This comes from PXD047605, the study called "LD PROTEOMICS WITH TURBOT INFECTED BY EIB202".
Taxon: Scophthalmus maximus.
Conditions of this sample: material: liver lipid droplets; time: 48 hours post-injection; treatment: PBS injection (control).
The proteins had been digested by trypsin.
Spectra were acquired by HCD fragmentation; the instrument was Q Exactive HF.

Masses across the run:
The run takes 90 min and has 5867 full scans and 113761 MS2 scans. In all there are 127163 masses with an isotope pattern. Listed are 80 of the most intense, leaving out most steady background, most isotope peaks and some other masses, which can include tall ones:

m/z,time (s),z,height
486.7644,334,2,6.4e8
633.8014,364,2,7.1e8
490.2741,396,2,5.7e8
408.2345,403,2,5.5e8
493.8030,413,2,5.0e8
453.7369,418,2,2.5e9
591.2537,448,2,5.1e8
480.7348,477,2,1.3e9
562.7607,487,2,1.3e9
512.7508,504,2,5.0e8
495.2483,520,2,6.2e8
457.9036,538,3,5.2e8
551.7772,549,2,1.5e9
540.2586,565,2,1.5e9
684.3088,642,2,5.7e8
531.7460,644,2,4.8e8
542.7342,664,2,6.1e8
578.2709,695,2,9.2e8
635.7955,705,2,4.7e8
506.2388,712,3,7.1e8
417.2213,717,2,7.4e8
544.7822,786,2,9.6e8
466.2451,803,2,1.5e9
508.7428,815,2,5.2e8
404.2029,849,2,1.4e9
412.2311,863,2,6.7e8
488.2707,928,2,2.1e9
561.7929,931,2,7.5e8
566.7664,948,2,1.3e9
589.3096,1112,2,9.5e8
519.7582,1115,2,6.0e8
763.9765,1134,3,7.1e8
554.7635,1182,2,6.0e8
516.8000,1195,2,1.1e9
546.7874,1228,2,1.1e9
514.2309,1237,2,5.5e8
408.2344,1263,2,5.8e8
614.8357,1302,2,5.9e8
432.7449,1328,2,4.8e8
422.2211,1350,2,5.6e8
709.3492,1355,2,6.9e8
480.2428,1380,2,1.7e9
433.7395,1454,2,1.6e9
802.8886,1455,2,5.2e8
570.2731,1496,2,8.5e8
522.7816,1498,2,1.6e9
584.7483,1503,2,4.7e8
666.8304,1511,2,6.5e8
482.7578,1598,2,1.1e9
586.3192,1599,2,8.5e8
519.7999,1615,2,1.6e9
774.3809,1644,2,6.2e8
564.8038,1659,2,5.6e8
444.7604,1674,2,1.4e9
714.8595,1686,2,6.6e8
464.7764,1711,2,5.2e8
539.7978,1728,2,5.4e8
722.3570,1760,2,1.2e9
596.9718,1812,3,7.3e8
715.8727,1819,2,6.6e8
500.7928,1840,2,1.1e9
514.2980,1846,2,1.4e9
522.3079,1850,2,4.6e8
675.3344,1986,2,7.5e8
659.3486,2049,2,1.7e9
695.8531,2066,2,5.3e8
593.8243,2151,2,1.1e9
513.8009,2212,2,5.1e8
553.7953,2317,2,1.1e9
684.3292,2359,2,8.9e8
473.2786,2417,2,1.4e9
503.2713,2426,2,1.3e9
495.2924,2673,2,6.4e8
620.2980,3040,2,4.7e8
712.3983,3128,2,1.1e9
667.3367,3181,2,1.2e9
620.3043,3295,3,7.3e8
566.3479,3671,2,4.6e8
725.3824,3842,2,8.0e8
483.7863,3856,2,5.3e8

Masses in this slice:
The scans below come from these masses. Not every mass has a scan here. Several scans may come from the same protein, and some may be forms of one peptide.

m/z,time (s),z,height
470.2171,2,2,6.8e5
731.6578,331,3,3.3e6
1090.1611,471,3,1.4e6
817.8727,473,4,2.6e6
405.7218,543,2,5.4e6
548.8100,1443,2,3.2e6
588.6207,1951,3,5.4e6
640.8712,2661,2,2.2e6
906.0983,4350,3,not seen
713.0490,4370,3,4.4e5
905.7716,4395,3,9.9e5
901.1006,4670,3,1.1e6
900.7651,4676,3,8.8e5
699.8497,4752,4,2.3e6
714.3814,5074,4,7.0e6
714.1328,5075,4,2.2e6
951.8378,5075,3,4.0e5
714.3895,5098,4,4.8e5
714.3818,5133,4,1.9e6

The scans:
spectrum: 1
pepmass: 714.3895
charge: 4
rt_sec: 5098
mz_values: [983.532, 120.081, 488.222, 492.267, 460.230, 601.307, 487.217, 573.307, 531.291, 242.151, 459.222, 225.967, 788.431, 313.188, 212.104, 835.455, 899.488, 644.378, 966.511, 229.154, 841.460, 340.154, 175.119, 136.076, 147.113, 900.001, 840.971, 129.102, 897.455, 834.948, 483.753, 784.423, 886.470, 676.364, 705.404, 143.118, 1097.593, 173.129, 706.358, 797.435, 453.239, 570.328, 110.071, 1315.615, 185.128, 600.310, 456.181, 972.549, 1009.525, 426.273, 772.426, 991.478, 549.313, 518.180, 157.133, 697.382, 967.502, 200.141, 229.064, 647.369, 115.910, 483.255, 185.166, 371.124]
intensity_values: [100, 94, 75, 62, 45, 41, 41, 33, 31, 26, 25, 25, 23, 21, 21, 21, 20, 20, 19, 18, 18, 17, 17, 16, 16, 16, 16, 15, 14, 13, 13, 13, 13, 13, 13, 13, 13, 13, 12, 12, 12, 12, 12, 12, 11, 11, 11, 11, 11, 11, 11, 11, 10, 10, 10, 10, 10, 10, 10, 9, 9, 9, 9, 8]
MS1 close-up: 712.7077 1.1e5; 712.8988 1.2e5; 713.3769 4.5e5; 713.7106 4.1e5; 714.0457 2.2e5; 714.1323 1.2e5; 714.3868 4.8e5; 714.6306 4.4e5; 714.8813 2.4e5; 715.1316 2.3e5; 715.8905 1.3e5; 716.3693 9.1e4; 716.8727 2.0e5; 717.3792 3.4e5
Proposed peptides:
- AAVNTLFNGTDEVIQALLPNQLENIR as its M+1 isotope	70%
- AAVNTLFN[+0.9840]GTDEVIQALLPNQLENIR	20%
A deamidated peptide is hard to tell from a heavier isotope of the unmodified one.
From: Uncharacterized protein (LOC118299030, A0A8D3DIM4)
Marked peaks under the best match: 120.081 (imm(F)), 175.119 (y1), 242.151 (b3), 313.188 (int(IQA)), 426.273 (int(IQAL)), 483.255 (y8-H2O²⁺), 483.753 (y8-NH3²⁺), 492.267 (y8²⁺), 531.291 (y4), 570.328 (b6), 644.378 (y5), 772.426 (y6), 886.470 (y7), 966.511 (y8-NH3), 983.532 (y8), 1315.615 (b13-NH3)

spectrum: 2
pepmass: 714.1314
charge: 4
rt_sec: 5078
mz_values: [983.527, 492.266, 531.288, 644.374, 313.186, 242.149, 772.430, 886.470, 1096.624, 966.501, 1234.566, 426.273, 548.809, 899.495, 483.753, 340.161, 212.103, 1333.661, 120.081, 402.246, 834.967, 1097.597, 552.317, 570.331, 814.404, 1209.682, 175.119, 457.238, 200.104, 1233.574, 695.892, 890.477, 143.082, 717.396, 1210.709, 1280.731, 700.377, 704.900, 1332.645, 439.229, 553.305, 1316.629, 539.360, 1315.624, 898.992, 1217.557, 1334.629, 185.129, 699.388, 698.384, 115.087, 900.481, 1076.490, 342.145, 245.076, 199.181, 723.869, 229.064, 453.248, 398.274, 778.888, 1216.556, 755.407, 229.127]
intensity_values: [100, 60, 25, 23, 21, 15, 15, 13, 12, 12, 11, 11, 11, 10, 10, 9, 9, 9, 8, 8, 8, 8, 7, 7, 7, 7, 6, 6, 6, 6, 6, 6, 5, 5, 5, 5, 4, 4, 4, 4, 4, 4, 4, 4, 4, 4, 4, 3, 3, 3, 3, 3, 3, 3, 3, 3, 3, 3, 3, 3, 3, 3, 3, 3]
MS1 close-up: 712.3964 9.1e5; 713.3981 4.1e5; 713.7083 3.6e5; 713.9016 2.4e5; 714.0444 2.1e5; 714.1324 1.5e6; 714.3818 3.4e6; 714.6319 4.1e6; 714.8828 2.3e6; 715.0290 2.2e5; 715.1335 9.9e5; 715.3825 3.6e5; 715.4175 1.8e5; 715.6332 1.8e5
Proposed peptides:
- AAVNTLFNGTDEVIQALLPNQLENIR	99%
From: Uncharacterized protein (LOC118299030, A0A8D3DIM4)
Marked peaks: 115.087 (a2), 120.081 (imm(F)), 143.082 (b2), 175.119 (y1), 185.129 (int(AL)), 200.104 (int(QA)), 212.103 (int(PN)), 242.149 (b3), 245.076 (int(DE)), 313.186 (int(IQA)), 340.161 (int(PNQ)), 402.246 (y3), 426.273 (int(IQAL)), 439.229 (b5-H2O), 453.248 (int(LPNQ)), 457.238 (b5), 483.753 (y8-NH3²⁺), 492.266 (y8²⁺), 531.288 (y4), 548.809 (y9²⁺), 552.317 (b6-H2O), 570.331 (b6), 644.374 (y5), 695.892 (y12-H2O²⁺), 699.388 (b7-H2O), 704.900 (y12²⁺), 717.396 (b7), 755.407 (y6-NH3), 772.430 (y6), 814.404 (b8-NH3), 886.470 (y7), 966.501 (y8-NH3), 983.527 (y8), 1216.556 (b12-NH3), 1217.557 (b12-NH3 isotope), 1233.574 (b12), 1280.731 (y11), 1315.624 (b13-NH3), 1316.629 (b13-NH3 isotope), 1332.645 (b13)

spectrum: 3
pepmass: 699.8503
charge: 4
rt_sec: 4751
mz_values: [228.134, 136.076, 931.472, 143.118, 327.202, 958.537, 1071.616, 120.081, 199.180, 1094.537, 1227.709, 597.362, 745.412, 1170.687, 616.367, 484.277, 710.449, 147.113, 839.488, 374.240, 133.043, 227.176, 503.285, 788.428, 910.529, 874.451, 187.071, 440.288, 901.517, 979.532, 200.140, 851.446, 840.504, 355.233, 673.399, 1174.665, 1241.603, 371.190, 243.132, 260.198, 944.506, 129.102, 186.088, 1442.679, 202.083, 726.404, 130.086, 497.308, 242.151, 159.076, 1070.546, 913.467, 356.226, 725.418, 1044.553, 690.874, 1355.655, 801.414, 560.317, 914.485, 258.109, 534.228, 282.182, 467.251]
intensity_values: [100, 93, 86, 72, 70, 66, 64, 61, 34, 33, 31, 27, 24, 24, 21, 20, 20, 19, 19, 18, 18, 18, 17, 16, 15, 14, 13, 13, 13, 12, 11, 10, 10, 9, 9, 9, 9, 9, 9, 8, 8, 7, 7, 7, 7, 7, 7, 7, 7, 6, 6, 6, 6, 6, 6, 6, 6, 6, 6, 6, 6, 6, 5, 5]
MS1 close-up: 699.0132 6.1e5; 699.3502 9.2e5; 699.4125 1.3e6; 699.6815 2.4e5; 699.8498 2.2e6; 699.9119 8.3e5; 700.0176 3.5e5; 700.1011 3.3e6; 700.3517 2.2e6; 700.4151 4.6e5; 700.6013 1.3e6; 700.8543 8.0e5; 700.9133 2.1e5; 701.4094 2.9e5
Proposed peptides:
- LIQELLEAC[+57.0215]VNASNFYGEELENIK	99%
From: Uncharacterized protein (LOC118299030, A0A8D3DIM4)
Marked peaks: 120.081 (imm(F)), 129.102 (y1-H2O), 130.086 (y1-NH3), 133.043 (imm(C(cam))), 136.076 (imm(Y)), 147.113 (y1), 159.076 (int(AS)), 186.088 (int(NA)), 187.071 (int(GE)), 199.180 (a2), 200.140 (int(NI-CO)), 202.083 (int(SN)), 227.176 (b2), 228.134 (int(NI)), 242.151 (int(IQ)), 243.132 (int(EL)), 258.109 (int(QE)), 260.198 (y2), 355.233 (b3), 371.190 (int(IQE)), 374.240 (y3), 467.251 (b4-NH3), 484.277 (b4), 503.285 (y4), 597.362 (b5), 616.367 (y5), 710.449 (b6), 745.412 (y6), 839.488 (b7), 874.451 (y7), 910.529 (b8), 913.467 (y8-H2O), 931.472 (y8), 1070.546 (b9), 1094.537 (y9), 1241.603 (y10), 1355.655 (y11), 1442.679 (y12)

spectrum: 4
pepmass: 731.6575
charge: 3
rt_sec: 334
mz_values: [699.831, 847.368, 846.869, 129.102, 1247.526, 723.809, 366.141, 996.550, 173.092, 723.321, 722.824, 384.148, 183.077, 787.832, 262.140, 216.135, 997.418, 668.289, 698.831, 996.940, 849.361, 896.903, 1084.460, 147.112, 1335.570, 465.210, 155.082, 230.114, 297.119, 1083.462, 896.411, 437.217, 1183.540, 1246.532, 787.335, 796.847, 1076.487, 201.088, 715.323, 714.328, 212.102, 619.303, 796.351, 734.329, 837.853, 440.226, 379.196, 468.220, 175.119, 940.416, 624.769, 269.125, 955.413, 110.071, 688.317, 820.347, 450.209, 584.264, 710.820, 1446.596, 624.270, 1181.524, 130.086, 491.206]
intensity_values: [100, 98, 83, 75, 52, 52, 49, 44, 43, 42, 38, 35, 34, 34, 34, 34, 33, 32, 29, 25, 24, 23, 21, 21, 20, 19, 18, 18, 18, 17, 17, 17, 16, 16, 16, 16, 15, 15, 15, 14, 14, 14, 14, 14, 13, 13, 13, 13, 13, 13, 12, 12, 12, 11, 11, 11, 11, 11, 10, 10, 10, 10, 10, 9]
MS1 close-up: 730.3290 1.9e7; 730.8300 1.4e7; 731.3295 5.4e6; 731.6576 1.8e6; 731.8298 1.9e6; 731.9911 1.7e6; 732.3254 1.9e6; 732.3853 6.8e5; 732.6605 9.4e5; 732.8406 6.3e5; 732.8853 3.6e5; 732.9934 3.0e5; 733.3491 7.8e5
Proposed peptides:
- EAGGSVTQQSGDNIDDKNDDK	99%
From: Uncharacterized protein (LOC118299030, A0A8D3DIM4)
Marked peaks: 129.102 (y1-H2O), 130.086 (y1-NH3), 147.112 (y1), 173.092 (a2), 183.077 (b2-H2O), 201.088 (b2), 230.114 (a3), 262.140 (y2), 297.119 (b4-H2O), 384.148 (b5-H2O), 491.206 (y4), 584.264 (b7-H2O), 619.303 (y5), 624.769 (y11²⁺), 668.289 (y12²⁺), 723.321 (y13-H2O²⁺), 723.809 (y13-NH3²⁺), 734.329 (y6), 787.335 (y14-H2O²⁺), 787.832 (y14-NH3²⁺), 796.351 (y14²⁺), 796.847 (y14²⁺ isotope), 837.853 (y15-H2O²⁺), 846.869 (y15²⁺), 847.368 (y15²⁺ isotope), 849.361 (y7), 896.411 (y16²⁺), 996.940 (y19²⁺), 1076.487 (y9), 1335.570 (y12), 1446.596 (y13-NH3)

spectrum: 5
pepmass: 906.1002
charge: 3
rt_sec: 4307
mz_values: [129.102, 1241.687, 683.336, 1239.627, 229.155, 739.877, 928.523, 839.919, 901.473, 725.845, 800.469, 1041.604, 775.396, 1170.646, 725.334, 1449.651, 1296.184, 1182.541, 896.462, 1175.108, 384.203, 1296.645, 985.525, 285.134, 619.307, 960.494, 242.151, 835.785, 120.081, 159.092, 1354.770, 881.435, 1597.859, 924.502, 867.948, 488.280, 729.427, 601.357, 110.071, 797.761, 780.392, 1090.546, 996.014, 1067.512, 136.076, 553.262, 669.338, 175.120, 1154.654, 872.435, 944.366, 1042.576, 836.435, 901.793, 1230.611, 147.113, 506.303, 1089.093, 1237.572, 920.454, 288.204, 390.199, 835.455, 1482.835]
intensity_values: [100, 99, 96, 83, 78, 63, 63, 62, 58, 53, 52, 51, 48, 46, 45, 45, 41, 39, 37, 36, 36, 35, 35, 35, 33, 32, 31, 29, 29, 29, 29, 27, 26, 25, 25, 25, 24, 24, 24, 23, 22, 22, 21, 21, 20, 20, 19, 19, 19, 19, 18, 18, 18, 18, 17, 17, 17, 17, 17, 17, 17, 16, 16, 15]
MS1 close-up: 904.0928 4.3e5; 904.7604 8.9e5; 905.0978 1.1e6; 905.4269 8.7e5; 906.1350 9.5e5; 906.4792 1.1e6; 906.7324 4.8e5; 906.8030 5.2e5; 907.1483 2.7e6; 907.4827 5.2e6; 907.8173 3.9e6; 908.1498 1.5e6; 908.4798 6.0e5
Proposed peptides:
- LVM[+15.9949]QLN[+0.9840]GFVEGSEIDWTNLYDQK	90%
From: Uncharacterized protein (LOC118299030, A0A8D3DIM4)
Marked peaks: 120.081 (imm(F)), 129.102 (y1-H2O), 136.076 (imm(Y)), 147.113 (y1), 159.092 (imm(W)), 390.199 (y3), 553.262 (y4), 780.392 (y6), 881.435 (y7), 920.454 (b8), 1067.512 (y8), 1182.541 (y9)

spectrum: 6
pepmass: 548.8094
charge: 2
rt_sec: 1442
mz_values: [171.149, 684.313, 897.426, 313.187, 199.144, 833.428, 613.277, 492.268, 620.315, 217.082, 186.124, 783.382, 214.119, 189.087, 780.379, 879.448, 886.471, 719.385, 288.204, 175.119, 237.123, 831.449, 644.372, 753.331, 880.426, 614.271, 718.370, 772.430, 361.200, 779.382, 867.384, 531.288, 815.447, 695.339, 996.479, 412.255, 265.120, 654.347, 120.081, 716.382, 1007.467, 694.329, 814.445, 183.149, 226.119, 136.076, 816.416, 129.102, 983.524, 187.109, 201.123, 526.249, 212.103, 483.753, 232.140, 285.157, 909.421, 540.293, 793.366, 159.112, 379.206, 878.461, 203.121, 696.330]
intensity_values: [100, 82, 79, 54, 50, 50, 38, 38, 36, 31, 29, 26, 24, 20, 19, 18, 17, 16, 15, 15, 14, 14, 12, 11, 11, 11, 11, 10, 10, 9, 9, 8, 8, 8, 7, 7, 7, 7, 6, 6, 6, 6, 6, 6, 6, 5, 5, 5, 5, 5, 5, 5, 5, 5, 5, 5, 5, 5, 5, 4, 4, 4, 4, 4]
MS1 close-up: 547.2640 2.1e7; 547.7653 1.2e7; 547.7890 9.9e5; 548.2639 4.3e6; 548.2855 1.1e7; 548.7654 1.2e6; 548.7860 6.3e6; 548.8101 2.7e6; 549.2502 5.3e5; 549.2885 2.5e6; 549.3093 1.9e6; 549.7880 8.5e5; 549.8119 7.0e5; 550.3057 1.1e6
Compared with scan 2, this peptide measures about 1756.89 Da lighter. The peaks in common include that scan's y1, y4, y5, y6, y7, y8 and y8²⁺.
Proposed peptides:
- LPNQLENIR	90%
From: Uncharacterized protein (LOC118299030, A0A8D3DIM4)
Marked peaks: 175.119 (y1), 183.149 (a2), 288.204 (y2), 483.753 (y8-NH3²⁺), 492.268 (y8²⁺), 531.288 (y4), 540.293 (p-NH3²⁺), 644.372 (y5), 772.430 (y6), 886.471 (y7), 983.524 (y8)

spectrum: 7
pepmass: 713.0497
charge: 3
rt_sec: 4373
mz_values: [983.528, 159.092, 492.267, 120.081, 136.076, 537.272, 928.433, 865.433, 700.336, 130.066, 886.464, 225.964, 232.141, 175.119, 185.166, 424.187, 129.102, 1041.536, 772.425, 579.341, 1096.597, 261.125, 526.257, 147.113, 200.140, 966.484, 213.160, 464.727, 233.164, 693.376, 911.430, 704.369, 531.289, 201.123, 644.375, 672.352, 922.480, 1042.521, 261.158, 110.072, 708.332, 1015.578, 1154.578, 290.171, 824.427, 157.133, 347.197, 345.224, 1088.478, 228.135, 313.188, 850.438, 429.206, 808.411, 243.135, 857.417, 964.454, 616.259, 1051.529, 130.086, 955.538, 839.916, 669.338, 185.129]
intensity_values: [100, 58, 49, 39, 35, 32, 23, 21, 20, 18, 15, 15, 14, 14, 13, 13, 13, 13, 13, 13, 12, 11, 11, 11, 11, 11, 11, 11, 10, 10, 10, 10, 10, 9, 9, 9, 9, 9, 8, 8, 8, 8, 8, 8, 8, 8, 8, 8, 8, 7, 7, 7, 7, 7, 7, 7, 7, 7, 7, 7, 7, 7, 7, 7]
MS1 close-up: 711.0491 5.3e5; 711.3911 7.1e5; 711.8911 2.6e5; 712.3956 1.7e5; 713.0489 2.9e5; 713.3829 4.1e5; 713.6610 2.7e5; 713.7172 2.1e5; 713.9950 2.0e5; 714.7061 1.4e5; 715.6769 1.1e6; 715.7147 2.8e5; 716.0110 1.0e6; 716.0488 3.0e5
Relative to scan 2, this peptide measures about 716.37 Da lighter. The peaks in common include scan 2's y1, y4, y5, y6, y7, y8 and y8²⁺.
Proposed peptides:
- NGTDEVIQALLPNQLENIR	99%
From: Uncharacterized protein (LOC118299030, A0A8D3DIM4)
Marked peaks: 175.119 (y1), 313.188 (int(IQA)), 492.267 (y8²⁺), 531.289 (y4), 616.259 (b6), 644.375 (y5), 772.425 (y6), 857.417 (b8), 886.464 (y7), 928.433 (b9), 966.484 (y8-NH3), 983.528 (y8), 1041.536 (b10), 1096.597 (y9)

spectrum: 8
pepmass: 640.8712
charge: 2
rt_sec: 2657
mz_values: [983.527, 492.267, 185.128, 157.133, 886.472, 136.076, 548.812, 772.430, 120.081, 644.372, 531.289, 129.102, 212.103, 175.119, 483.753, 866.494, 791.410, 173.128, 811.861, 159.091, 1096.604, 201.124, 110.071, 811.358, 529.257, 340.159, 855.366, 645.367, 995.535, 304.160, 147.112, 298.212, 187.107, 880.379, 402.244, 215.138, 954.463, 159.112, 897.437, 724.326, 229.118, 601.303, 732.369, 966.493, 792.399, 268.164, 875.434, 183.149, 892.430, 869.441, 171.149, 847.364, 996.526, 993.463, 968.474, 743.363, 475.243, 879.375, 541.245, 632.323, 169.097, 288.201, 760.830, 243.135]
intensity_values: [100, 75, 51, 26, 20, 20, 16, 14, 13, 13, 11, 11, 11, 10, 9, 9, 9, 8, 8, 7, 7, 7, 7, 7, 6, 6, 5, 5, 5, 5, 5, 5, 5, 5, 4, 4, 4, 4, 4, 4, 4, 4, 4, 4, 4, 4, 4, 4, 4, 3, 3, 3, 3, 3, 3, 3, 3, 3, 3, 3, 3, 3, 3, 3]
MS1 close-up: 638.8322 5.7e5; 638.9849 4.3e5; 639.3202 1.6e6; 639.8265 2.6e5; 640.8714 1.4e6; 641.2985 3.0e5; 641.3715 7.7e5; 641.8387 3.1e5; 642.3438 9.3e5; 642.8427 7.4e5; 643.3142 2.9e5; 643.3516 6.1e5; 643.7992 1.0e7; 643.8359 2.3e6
Compared with scan 6, this peptide measures about 184.12 Da heavier. The peaks in common include that scan's y1, y2, y4, y5, y6, y7, y8 and y8²⁺.
Proposed peptides:
- ALLPNQLENIR	99%
From: Uncharacterized protein (LOC118299030, A0A8D3DIM4)
Marked peaks: 157.133 (a2), 175.119 (y1), 185.128 (b2), 212.103 (int(PN)), 215.138 (int(LE-CO)), 243.135 (int(LE)), 288.201 (y2), 298.212 (b3), 340.159 (int(PNQ)), 402.244 (y3), 483.753 (y8-NH3²⁺), 492.267 (y8²⁺), 531.289 (y4), 548.812 (y9²⁺), 644.372 (y5), 772.430 (y6), 869.441 (y7-NH3), 886.472 (y7), 966.493 (y8-NH3), 983.527 (y8), 1096.604 (y9)

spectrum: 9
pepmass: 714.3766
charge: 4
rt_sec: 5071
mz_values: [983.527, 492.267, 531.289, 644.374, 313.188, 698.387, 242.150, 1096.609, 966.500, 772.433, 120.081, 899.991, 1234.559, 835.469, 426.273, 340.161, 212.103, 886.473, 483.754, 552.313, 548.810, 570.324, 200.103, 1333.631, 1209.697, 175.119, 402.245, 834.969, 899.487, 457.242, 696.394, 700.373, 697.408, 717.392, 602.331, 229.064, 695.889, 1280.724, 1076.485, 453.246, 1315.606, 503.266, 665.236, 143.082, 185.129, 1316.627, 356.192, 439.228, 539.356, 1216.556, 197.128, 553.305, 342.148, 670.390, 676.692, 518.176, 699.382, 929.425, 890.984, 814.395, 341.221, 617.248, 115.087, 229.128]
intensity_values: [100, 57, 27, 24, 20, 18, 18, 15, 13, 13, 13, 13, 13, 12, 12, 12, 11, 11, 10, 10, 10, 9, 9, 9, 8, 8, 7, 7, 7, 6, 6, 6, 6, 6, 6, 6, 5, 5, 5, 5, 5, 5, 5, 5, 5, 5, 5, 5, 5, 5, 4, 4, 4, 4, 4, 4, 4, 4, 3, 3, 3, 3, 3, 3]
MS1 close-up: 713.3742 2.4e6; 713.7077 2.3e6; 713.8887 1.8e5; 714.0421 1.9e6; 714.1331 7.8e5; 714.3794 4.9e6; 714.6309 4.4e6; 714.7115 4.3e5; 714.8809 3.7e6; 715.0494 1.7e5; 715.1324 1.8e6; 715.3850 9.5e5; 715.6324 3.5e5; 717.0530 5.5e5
Against scan 2, the neutral mass is about 0.98 Da heavier. The peaks in common include scan 2's y4, y5, y6, y7, y8, y8²⁺, y9²⁺ and y11. Moved by the same mass: that scan's b12 to 1234.559, b13 to 1333.631.
Proposed peptides:
- AAVNTLFN[+0.9840]GTDEVIQALLPNQLENIR	90%
From: Uncharacterized protein (LOC118299030, A0A8D3DIM4)
Marked peaks: 115.087 (a2), 120.081 (imm(F)), 143.082 (b2), 175.119 (y1), 185.129 (int(AL)), 200.103 (int(QA)), 212.103 (int(PN)), 242.150 (b3), 313.188 (int(IQA)), 340.161 (int(PNQ)), 341.221 (int(VIQ)), 356.192 (b4), 402.245 (y3), 426.273 (int(IQAL)), 439.228 (b5-H2O), 453.246 (int(LPNQ)), 457.242 (b5), 483.754 (y8-NH3²⁺), 492.267 (y8²⁺), 531.289 (y4), 548.810 (y9²⁺), 552.313 (b6-H2O), 570.324 (b6), 644.374 (y5), 695.889 (y12-H2O²⁺), 696.394 (y12-H2O²⁺ isotope), 699.382 (b7-H2O), 700.373 (b7-NH3), 717.392 (b7), 772.433 (y6), 886.473 (y7), 966.500 (y8-NH3), 983.527 (y8), 1096.609 (y9), 1209.697 (y10), 1216.556 (b12-H2O), 1234.559 (b12), 1280.724 (y11), 1315.606 (b13-H2O), 1333.631 (b13)

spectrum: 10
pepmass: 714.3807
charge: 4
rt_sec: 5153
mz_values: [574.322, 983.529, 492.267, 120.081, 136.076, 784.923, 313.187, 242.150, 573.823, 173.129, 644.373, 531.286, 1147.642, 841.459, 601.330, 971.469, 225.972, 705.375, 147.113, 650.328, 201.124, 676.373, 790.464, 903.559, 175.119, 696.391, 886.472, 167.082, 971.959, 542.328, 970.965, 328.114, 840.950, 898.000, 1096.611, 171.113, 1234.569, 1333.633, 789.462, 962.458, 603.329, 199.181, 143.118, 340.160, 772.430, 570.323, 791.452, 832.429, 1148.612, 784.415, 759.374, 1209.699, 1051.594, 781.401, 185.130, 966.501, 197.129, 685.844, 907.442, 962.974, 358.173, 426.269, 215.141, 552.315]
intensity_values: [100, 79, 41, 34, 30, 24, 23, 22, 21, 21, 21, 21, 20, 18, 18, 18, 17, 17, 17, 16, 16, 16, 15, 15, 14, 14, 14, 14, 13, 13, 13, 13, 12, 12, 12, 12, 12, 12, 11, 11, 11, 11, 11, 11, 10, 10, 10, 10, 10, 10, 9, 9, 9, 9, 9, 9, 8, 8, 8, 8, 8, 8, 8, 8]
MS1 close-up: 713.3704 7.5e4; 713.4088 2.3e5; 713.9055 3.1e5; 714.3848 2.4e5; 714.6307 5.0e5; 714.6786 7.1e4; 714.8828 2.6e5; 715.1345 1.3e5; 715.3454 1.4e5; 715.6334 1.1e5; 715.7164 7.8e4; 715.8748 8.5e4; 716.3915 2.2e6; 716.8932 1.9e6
Same precursor as scan 9. Recurring here: scan 9's y4, y5, y6, y7, y8, y8²⁺, y9 and y10.
Proposed peptides:
- AAVNTLFN[+0.9840]GTDEVIQALLPNQLENIR	95%
From: Uncharacterized protein (LOC118299030, A0A8D3DIM4)
Marked peaks: 120.081 (imm(F)), 175.119 (y1), 242.150 (b3), 313.187 (int(IQA)), 340.160 (int(PNQ)), 426.269 (int(IQAL)), 492.267 (y8²⁺), 531.286 (y4), 542.328 (a6), 552.315 (b6-H2O), 570.323 (b6), 644.373 (y5), 696.391 (y12-NH3²⁺), 772.430 (y6), 832.429 (b8), 886.472 (y7), 966.501 (y8-NH3), 983.529 (y8), 1096.611 (y9), 1209.699 (y10), 1234.569 (b12), 1333.633 (b13)

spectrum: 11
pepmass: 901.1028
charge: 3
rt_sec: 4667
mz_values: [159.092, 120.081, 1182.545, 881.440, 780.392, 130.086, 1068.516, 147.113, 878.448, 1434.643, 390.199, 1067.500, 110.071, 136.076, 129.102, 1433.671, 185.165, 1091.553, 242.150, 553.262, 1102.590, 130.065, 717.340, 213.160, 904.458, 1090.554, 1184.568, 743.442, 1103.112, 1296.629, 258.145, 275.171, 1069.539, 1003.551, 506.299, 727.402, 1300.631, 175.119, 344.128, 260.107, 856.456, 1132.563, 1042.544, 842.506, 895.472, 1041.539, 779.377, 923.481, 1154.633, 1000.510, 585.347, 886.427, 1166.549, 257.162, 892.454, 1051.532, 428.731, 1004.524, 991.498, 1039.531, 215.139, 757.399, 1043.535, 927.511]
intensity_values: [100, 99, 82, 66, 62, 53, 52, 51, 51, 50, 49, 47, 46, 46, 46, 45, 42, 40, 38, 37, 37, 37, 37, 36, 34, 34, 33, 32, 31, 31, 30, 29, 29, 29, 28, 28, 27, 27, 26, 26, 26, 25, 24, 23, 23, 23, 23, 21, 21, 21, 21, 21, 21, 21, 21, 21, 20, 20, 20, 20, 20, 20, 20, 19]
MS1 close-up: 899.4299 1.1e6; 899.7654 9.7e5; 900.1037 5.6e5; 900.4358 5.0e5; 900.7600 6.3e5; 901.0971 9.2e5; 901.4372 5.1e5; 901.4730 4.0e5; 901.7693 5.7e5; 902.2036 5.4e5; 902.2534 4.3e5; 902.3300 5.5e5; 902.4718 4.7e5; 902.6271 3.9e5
Proposed peptides:
- LVMQLN[+0.9840]GFVEGSEIDWTNLYDQK as its M+1 isotope	90%
From: Uncharacterized protein (LOC118299030, A0A8D3DIM4)
Marked peaks: 120.081 (imm(F)), 129.102 (y1-H2O), 130.086 (y1-NH3), 136.076 (imm(Y)), 147.113 (y1), 159.092 (imm(W)), 185.165 (a2), 213.160 (b2), 242.150 (int(QL)), 257.162 (y2-H2O), 258.145 (y2-NH3), 260.107 (int(MQ)), 275.171 (y2), 390.199 (y3), 553.262 (y4), 585.347 (b5), 757.399 (b7), 780.392 (y6), 881.440 (y7), 904.458 (b8), 1132.563 (b10), 1182.545 (y9)

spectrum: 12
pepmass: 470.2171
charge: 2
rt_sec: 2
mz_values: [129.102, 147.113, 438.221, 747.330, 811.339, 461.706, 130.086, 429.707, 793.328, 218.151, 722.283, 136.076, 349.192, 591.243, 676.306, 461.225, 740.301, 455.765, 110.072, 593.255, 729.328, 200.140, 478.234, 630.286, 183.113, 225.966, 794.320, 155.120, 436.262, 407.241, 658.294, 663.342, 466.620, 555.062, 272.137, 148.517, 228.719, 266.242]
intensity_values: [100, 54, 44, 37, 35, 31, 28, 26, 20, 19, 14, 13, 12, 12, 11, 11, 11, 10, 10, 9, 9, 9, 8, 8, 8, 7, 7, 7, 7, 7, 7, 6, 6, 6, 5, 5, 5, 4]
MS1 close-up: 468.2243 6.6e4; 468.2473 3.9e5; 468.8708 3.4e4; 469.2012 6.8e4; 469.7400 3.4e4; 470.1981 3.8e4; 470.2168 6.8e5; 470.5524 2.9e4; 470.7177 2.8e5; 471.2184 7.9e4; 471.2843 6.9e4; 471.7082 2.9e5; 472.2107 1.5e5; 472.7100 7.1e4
Proposed peptides:
- KAM[+15.9949]DEMAK	99%
From: Uncharacterized protein (LOC118299030, A0A8D3DIM4)
Marked peaks: 129.102 (y1-H2O), 130.086 (y1-NH3), 147.113 (y1), 183.113 (b2-NH3), 200.140 (b2), 218.151 (y2), 349.192 (y3), 438.221 (p-CH4SO²⁺), 461.706 (p-NH3²⁺), 478.234 (y4), 591.243 (b5), 593.255 (y5), 722.283 (b6), 729.328 (b7-CH4SO), 740.301 (y6), 747.330 (y7-CH4SO), 793.328 (b7), 794.320 (y7-NH3), 811.339 (y7)

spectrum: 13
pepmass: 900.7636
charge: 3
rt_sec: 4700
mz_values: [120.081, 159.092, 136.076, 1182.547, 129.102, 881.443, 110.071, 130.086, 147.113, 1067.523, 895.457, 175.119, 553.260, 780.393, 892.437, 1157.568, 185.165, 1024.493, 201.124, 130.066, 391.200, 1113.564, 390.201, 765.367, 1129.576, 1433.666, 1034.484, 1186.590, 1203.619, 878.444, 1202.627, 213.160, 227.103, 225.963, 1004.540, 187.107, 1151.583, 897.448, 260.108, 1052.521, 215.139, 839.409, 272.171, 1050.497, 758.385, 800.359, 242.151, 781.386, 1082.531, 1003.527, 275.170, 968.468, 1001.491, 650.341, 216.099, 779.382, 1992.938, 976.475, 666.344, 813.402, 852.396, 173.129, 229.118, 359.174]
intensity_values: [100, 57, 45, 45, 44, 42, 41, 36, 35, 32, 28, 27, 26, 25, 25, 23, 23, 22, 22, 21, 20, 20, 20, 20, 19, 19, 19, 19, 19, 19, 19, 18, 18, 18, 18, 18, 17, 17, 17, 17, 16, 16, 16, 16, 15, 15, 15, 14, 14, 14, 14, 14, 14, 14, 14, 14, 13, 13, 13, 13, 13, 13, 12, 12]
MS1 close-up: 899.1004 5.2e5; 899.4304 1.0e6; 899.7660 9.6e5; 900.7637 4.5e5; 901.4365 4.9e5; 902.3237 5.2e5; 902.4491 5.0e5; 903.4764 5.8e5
Compared with scan 5, this peptide measures about 16.01 Da lighter. Recurring here: scan 5's y1, y3, y4, y6, y7, y8 and y9.
Proposed peptides:
- LVMQLN[+0.9840]GFVEGSEIDWTNLYDQK	85%
From: Uncharacterized protein (LOC118299030, A0A8D3DIM4)
Marked peaks: 120.081 (imm(F)), 129.102 (y1-H2O), 130.086 (y1-NH3), 136.076 (imm(Y)), 147.113 (y1), 159.092 (imm(W)), 185.165 (a2), 213.160 (b2), 275.170 (y2), 359.174 (int(VMQ)), 390.201 (y3), 391.200 (int(NLY)), 553.260 (y4), 666.344 (y5), 780.393 (y6), 881.443 (y7), 1003.527 (b9), 1050.497 (y8-NH3), 1067.523 (y8), 1182.547 (y9)

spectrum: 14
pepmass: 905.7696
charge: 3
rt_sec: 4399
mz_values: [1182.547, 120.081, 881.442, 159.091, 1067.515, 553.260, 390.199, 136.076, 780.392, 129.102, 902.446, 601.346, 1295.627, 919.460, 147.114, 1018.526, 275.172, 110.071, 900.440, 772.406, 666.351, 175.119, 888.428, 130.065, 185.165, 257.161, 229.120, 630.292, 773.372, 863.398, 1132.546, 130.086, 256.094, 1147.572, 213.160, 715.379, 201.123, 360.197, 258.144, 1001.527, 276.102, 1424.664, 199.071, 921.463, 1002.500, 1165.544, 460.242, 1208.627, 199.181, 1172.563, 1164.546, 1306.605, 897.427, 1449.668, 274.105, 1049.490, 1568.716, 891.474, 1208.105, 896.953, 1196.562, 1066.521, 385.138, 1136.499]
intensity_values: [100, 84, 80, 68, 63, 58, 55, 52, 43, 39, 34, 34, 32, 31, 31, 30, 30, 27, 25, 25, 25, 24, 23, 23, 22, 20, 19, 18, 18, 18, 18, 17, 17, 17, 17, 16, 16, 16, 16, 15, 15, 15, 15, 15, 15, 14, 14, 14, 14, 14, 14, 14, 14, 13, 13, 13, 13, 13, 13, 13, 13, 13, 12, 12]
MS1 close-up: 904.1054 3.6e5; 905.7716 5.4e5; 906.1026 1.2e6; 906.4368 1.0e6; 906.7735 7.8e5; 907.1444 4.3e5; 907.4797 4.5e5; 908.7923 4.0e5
Against scan 5, the neutral mass is about 0.99 Da lighter. Shared peaks include that scan's y1, y3, y4, y6, y7, y8 and y9. Shifted by that mass: scan 5's b8 to 919.460.
Proposed peptides:
- LVM[+15.9949]QLNGFVEGSEIDWTNLYDQK	99%
From: Uncharacterized protein (LOC118299030, A0A8D3DIM4)
Marked peaks: 120.081 (imm(F)), 129.102 (y1-H2O), 130.086 (y1-NH3), 136.076 (imm(Y)), 147.114 (y1), 159.091 (imm(W)), 185.165 (a2), 201.123 (int(VE-CO)), 213.160 (b2), 229.120 (int(VE)), 256.094 (int(EGS-H2O)), 257.161 (y2-H2O), 258.144 (y2-NH3), 274.105 (int(EGS)), 275.172 (y2), 276.102 (int(M[+15.9949]Q)), 360.197 (b3), 390.199 (y3), 553.260 (y4), 601.346 (b5), 666.351 (y5), 715.379 (b6), 772.406 (b7), 780.392 (y6), 881.442 (y7), 891.474 (a8), 902.446 (b8-NH3), 919.460 (b8), 1001.527 (b9-NH3), 1018.526 (b9), 1049.490 (y8-H2O), 1067.515 (y8), 1147.572 (b10), 1164.546 (y9-H2O), 1165.544 (y9-H2O isotope), 1182.547 (y9), 1295.627 (y10), 1424.664 (y11), 1568.716 (y13)

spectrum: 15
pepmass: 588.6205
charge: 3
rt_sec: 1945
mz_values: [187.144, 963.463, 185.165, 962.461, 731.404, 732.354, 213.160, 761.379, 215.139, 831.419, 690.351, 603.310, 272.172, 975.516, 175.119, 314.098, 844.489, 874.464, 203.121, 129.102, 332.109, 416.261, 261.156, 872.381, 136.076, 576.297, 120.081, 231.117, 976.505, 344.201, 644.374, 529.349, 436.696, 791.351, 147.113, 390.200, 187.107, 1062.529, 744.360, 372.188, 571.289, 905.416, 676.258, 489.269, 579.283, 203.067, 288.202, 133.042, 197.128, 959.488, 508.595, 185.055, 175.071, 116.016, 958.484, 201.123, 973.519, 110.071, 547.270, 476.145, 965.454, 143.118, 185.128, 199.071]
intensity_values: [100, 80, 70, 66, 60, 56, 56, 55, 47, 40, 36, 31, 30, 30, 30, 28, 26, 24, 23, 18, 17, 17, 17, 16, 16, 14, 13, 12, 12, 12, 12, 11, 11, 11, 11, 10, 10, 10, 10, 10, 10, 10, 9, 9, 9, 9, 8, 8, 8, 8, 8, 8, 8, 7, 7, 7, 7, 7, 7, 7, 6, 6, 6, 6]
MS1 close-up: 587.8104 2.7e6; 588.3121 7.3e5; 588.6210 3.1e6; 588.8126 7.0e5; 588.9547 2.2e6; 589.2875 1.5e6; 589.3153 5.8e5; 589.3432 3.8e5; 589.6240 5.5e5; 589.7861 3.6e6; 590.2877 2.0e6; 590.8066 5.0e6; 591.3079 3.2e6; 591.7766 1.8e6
Proposed peptides:
- TIADEC[+57.0215]VTLANSVENK	99%
From: Uncharacterized protein (LOC118299030, A0A8D3DIM4)
Marked peaks: 129.102 (y1-H2O), 133.042 (imm(C(cam))), 147.113 (y1), 187.144 (a2), 197.128 (b2-H2O), 215.139 (b2), 261.156 (y2), 372.188 (y3-H2O), 390.200 (y3), 476.145 (int(ADEC[+57.0215])), 489.269 (y4), 576.297 (y5), 690.351 (y6), 744.360 (y7-NH3), 761.379 (y7), 872.381 (b8-H2O), 874.464 (y8), 958.484 (y9-NH3), 959.488 (y9-NH3 isotope), 975.516 (y9)
Probably mixed in: LVMVEGELER, 2+, precursor 587.81. Ions: 175.119 (y1), 213.160 (b2), 344.201 (b3), 603.310 (y5), 732.354 (y6), 831.419 (y7), 962.461 (y8)

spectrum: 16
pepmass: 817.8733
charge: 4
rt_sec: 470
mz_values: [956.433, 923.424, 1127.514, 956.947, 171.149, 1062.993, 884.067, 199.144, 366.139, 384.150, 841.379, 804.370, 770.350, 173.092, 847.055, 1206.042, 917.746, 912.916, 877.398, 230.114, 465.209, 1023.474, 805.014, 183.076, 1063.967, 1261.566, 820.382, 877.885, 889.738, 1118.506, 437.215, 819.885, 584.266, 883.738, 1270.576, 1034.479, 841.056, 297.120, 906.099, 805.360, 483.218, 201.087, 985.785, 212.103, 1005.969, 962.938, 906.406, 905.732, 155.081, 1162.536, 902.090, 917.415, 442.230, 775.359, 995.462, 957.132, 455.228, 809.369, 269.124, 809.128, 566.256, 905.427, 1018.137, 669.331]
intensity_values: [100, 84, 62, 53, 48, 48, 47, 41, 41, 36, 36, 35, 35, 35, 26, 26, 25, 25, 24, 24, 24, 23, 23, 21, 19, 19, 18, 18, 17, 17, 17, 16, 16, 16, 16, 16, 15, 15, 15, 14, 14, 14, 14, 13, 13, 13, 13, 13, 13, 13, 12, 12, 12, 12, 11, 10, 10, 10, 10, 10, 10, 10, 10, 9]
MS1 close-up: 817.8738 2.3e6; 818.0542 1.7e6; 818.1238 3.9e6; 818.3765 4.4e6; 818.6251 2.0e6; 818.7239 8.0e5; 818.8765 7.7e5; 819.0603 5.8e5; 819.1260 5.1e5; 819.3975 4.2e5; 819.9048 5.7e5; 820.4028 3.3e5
Compared with scan 4, the neutral mass is about 1075.51 Da heavier. Recurring here: scan 4's b2. Shifted by that mass, divided by the ion's charge: scan 4's y11²⁺ to 1162.536 (y20²⁺ here), y12²⁺ to 1206.042 (y21²⁺ here).
Proposed peptides:
- EAGGSVTQQSGDNIDDKNDDKVTHM[+15.9949]NVYSK	90%
From: Uncharacterized protein (LOC118299030, A0A8D3DIM4)
Marked peaks: 173.092 (a2), 183.076 (b2-H2O), 201.087 (b2), 230.114 (a3), 297.120 (b4-H2O), 384.150 (b5-H2O), 483.218 (b6-H2O), 584.266 (b7-H2O), 669.331 (y11²⁺), 775.359 (y20³⁺), 804.370 (y21³⁺), 841.379 (b9-NH3), 847.055 (y22³⁺), 877.398 (y7-NH3), 889.738 (y23³⁺), 905.427 (y15²⁺), 923.424 (y24³⁺), 956.433 (y25³⁺), 962.938 (y16²⁺), 995.462 (y8), 1023.474 (y28³⁺), 1162.536 (y20²⁺), 1206.042 (y21²⁺), 1261.566 (y22-NH3²⁺)

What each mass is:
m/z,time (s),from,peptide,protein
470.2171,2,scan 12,KAM[+15.9949]DEMAK,Uncharacterized protein (A0A8D3DIM4)
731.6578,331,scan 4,EAGGSVTQQSGDNIDDKNDDK,Uncharacterized protein (A0A8D3DIM4)
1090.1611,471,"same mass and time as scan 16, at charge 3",EAGGSVTQQSGDNIDDKNDDKVTHM[+15.9949]NVYSK,Uncharacterized protein (A0A8D3DIM4)
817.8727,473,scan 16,EAGGSVTQQSGDNIDDKNDDKVTHM[+15.9949]NVYSK,Uncharacterized protein (A0A8D3DIM4)
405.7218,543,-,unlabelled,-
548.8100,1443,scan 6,LPNQLENIR,Uncharacterized protein (A0A8D3DIM4)
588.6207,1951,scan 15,TIADEC[+57.0215]VTLANSVENK,Uncharacterized protein (A0A8D3DIM4)
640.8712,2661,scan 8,ALLPNQLENIR,Uncharacterized protein (A0A8D3DIM4)
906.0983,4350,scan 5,LVM[+15.9949]QLN[+0.9840]GFVEGSEIDWTNLYDQK,Uncharacterized protein (A0A8D3DIM4)
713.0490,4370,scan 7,NGTDEVIQALLPNQLENIR,Uncharacterized protein (A0A8D3DIM4)
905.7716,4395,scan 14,LVM[+15.9949]QLNGFVEGSEIDWTNLYDQK,Uncharacterized protein (A0A8D3DIM4)
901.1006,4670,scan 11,LVMQLN[+0.9840]GFVEGSEIDWTNLYDQK as its M+1 isotope,Uncharacterized protein (A0A8D3DIM4)
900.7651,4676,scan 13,LVMQLN[+0.9840]GFVEGSEIDWTNLYDQK,Uncharacterized protein (A0A8D3DIM4)
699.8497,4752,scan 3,LIQELLEAC[+57.0215]VNASNFYGEELENIK,Uncharacterized protein (A0A8D3DIM4)
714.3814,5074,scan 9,AAVNTLFN[+0.9840]GTDEVIQALLPNQLENIR,Uncharacterized protein (A0A8D3DIM4)
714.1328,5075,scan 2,AAVNTLFNGTDEVIQALLPNQLENIR,Uncharacterized protein (A0A8D3DIM4)
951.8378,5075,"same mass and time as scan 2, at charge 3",AAVNTLFNGTDEVIQALLPNQLENIR,Uncharacterized protein (A0A8D3DIM4)
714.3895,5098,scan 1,AAVNTLFNGTDEVIQALLPNQLENIR as its M+1 isotope (uncertain),Uncharacterized protein (A0A8D3DIM4)
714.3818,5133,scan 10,AAVNTLFN[+0.9840]GTDEVIQALLPNQLENIR,Uncharacterized protein (A0A8D3DIM4)

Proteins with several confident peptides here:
- Scans 1, 2, 3, 4, 5, 6, 7, 8, 9, 10, 11, 12, 13, 14, 15 and 16: 10 peptides of Uncharacterized protein (LOC118299030, A0A8D3DIM4). These scans cover residues 116-157, 164-187, 209-216, 268-297 and 304-326 of its 683 residues.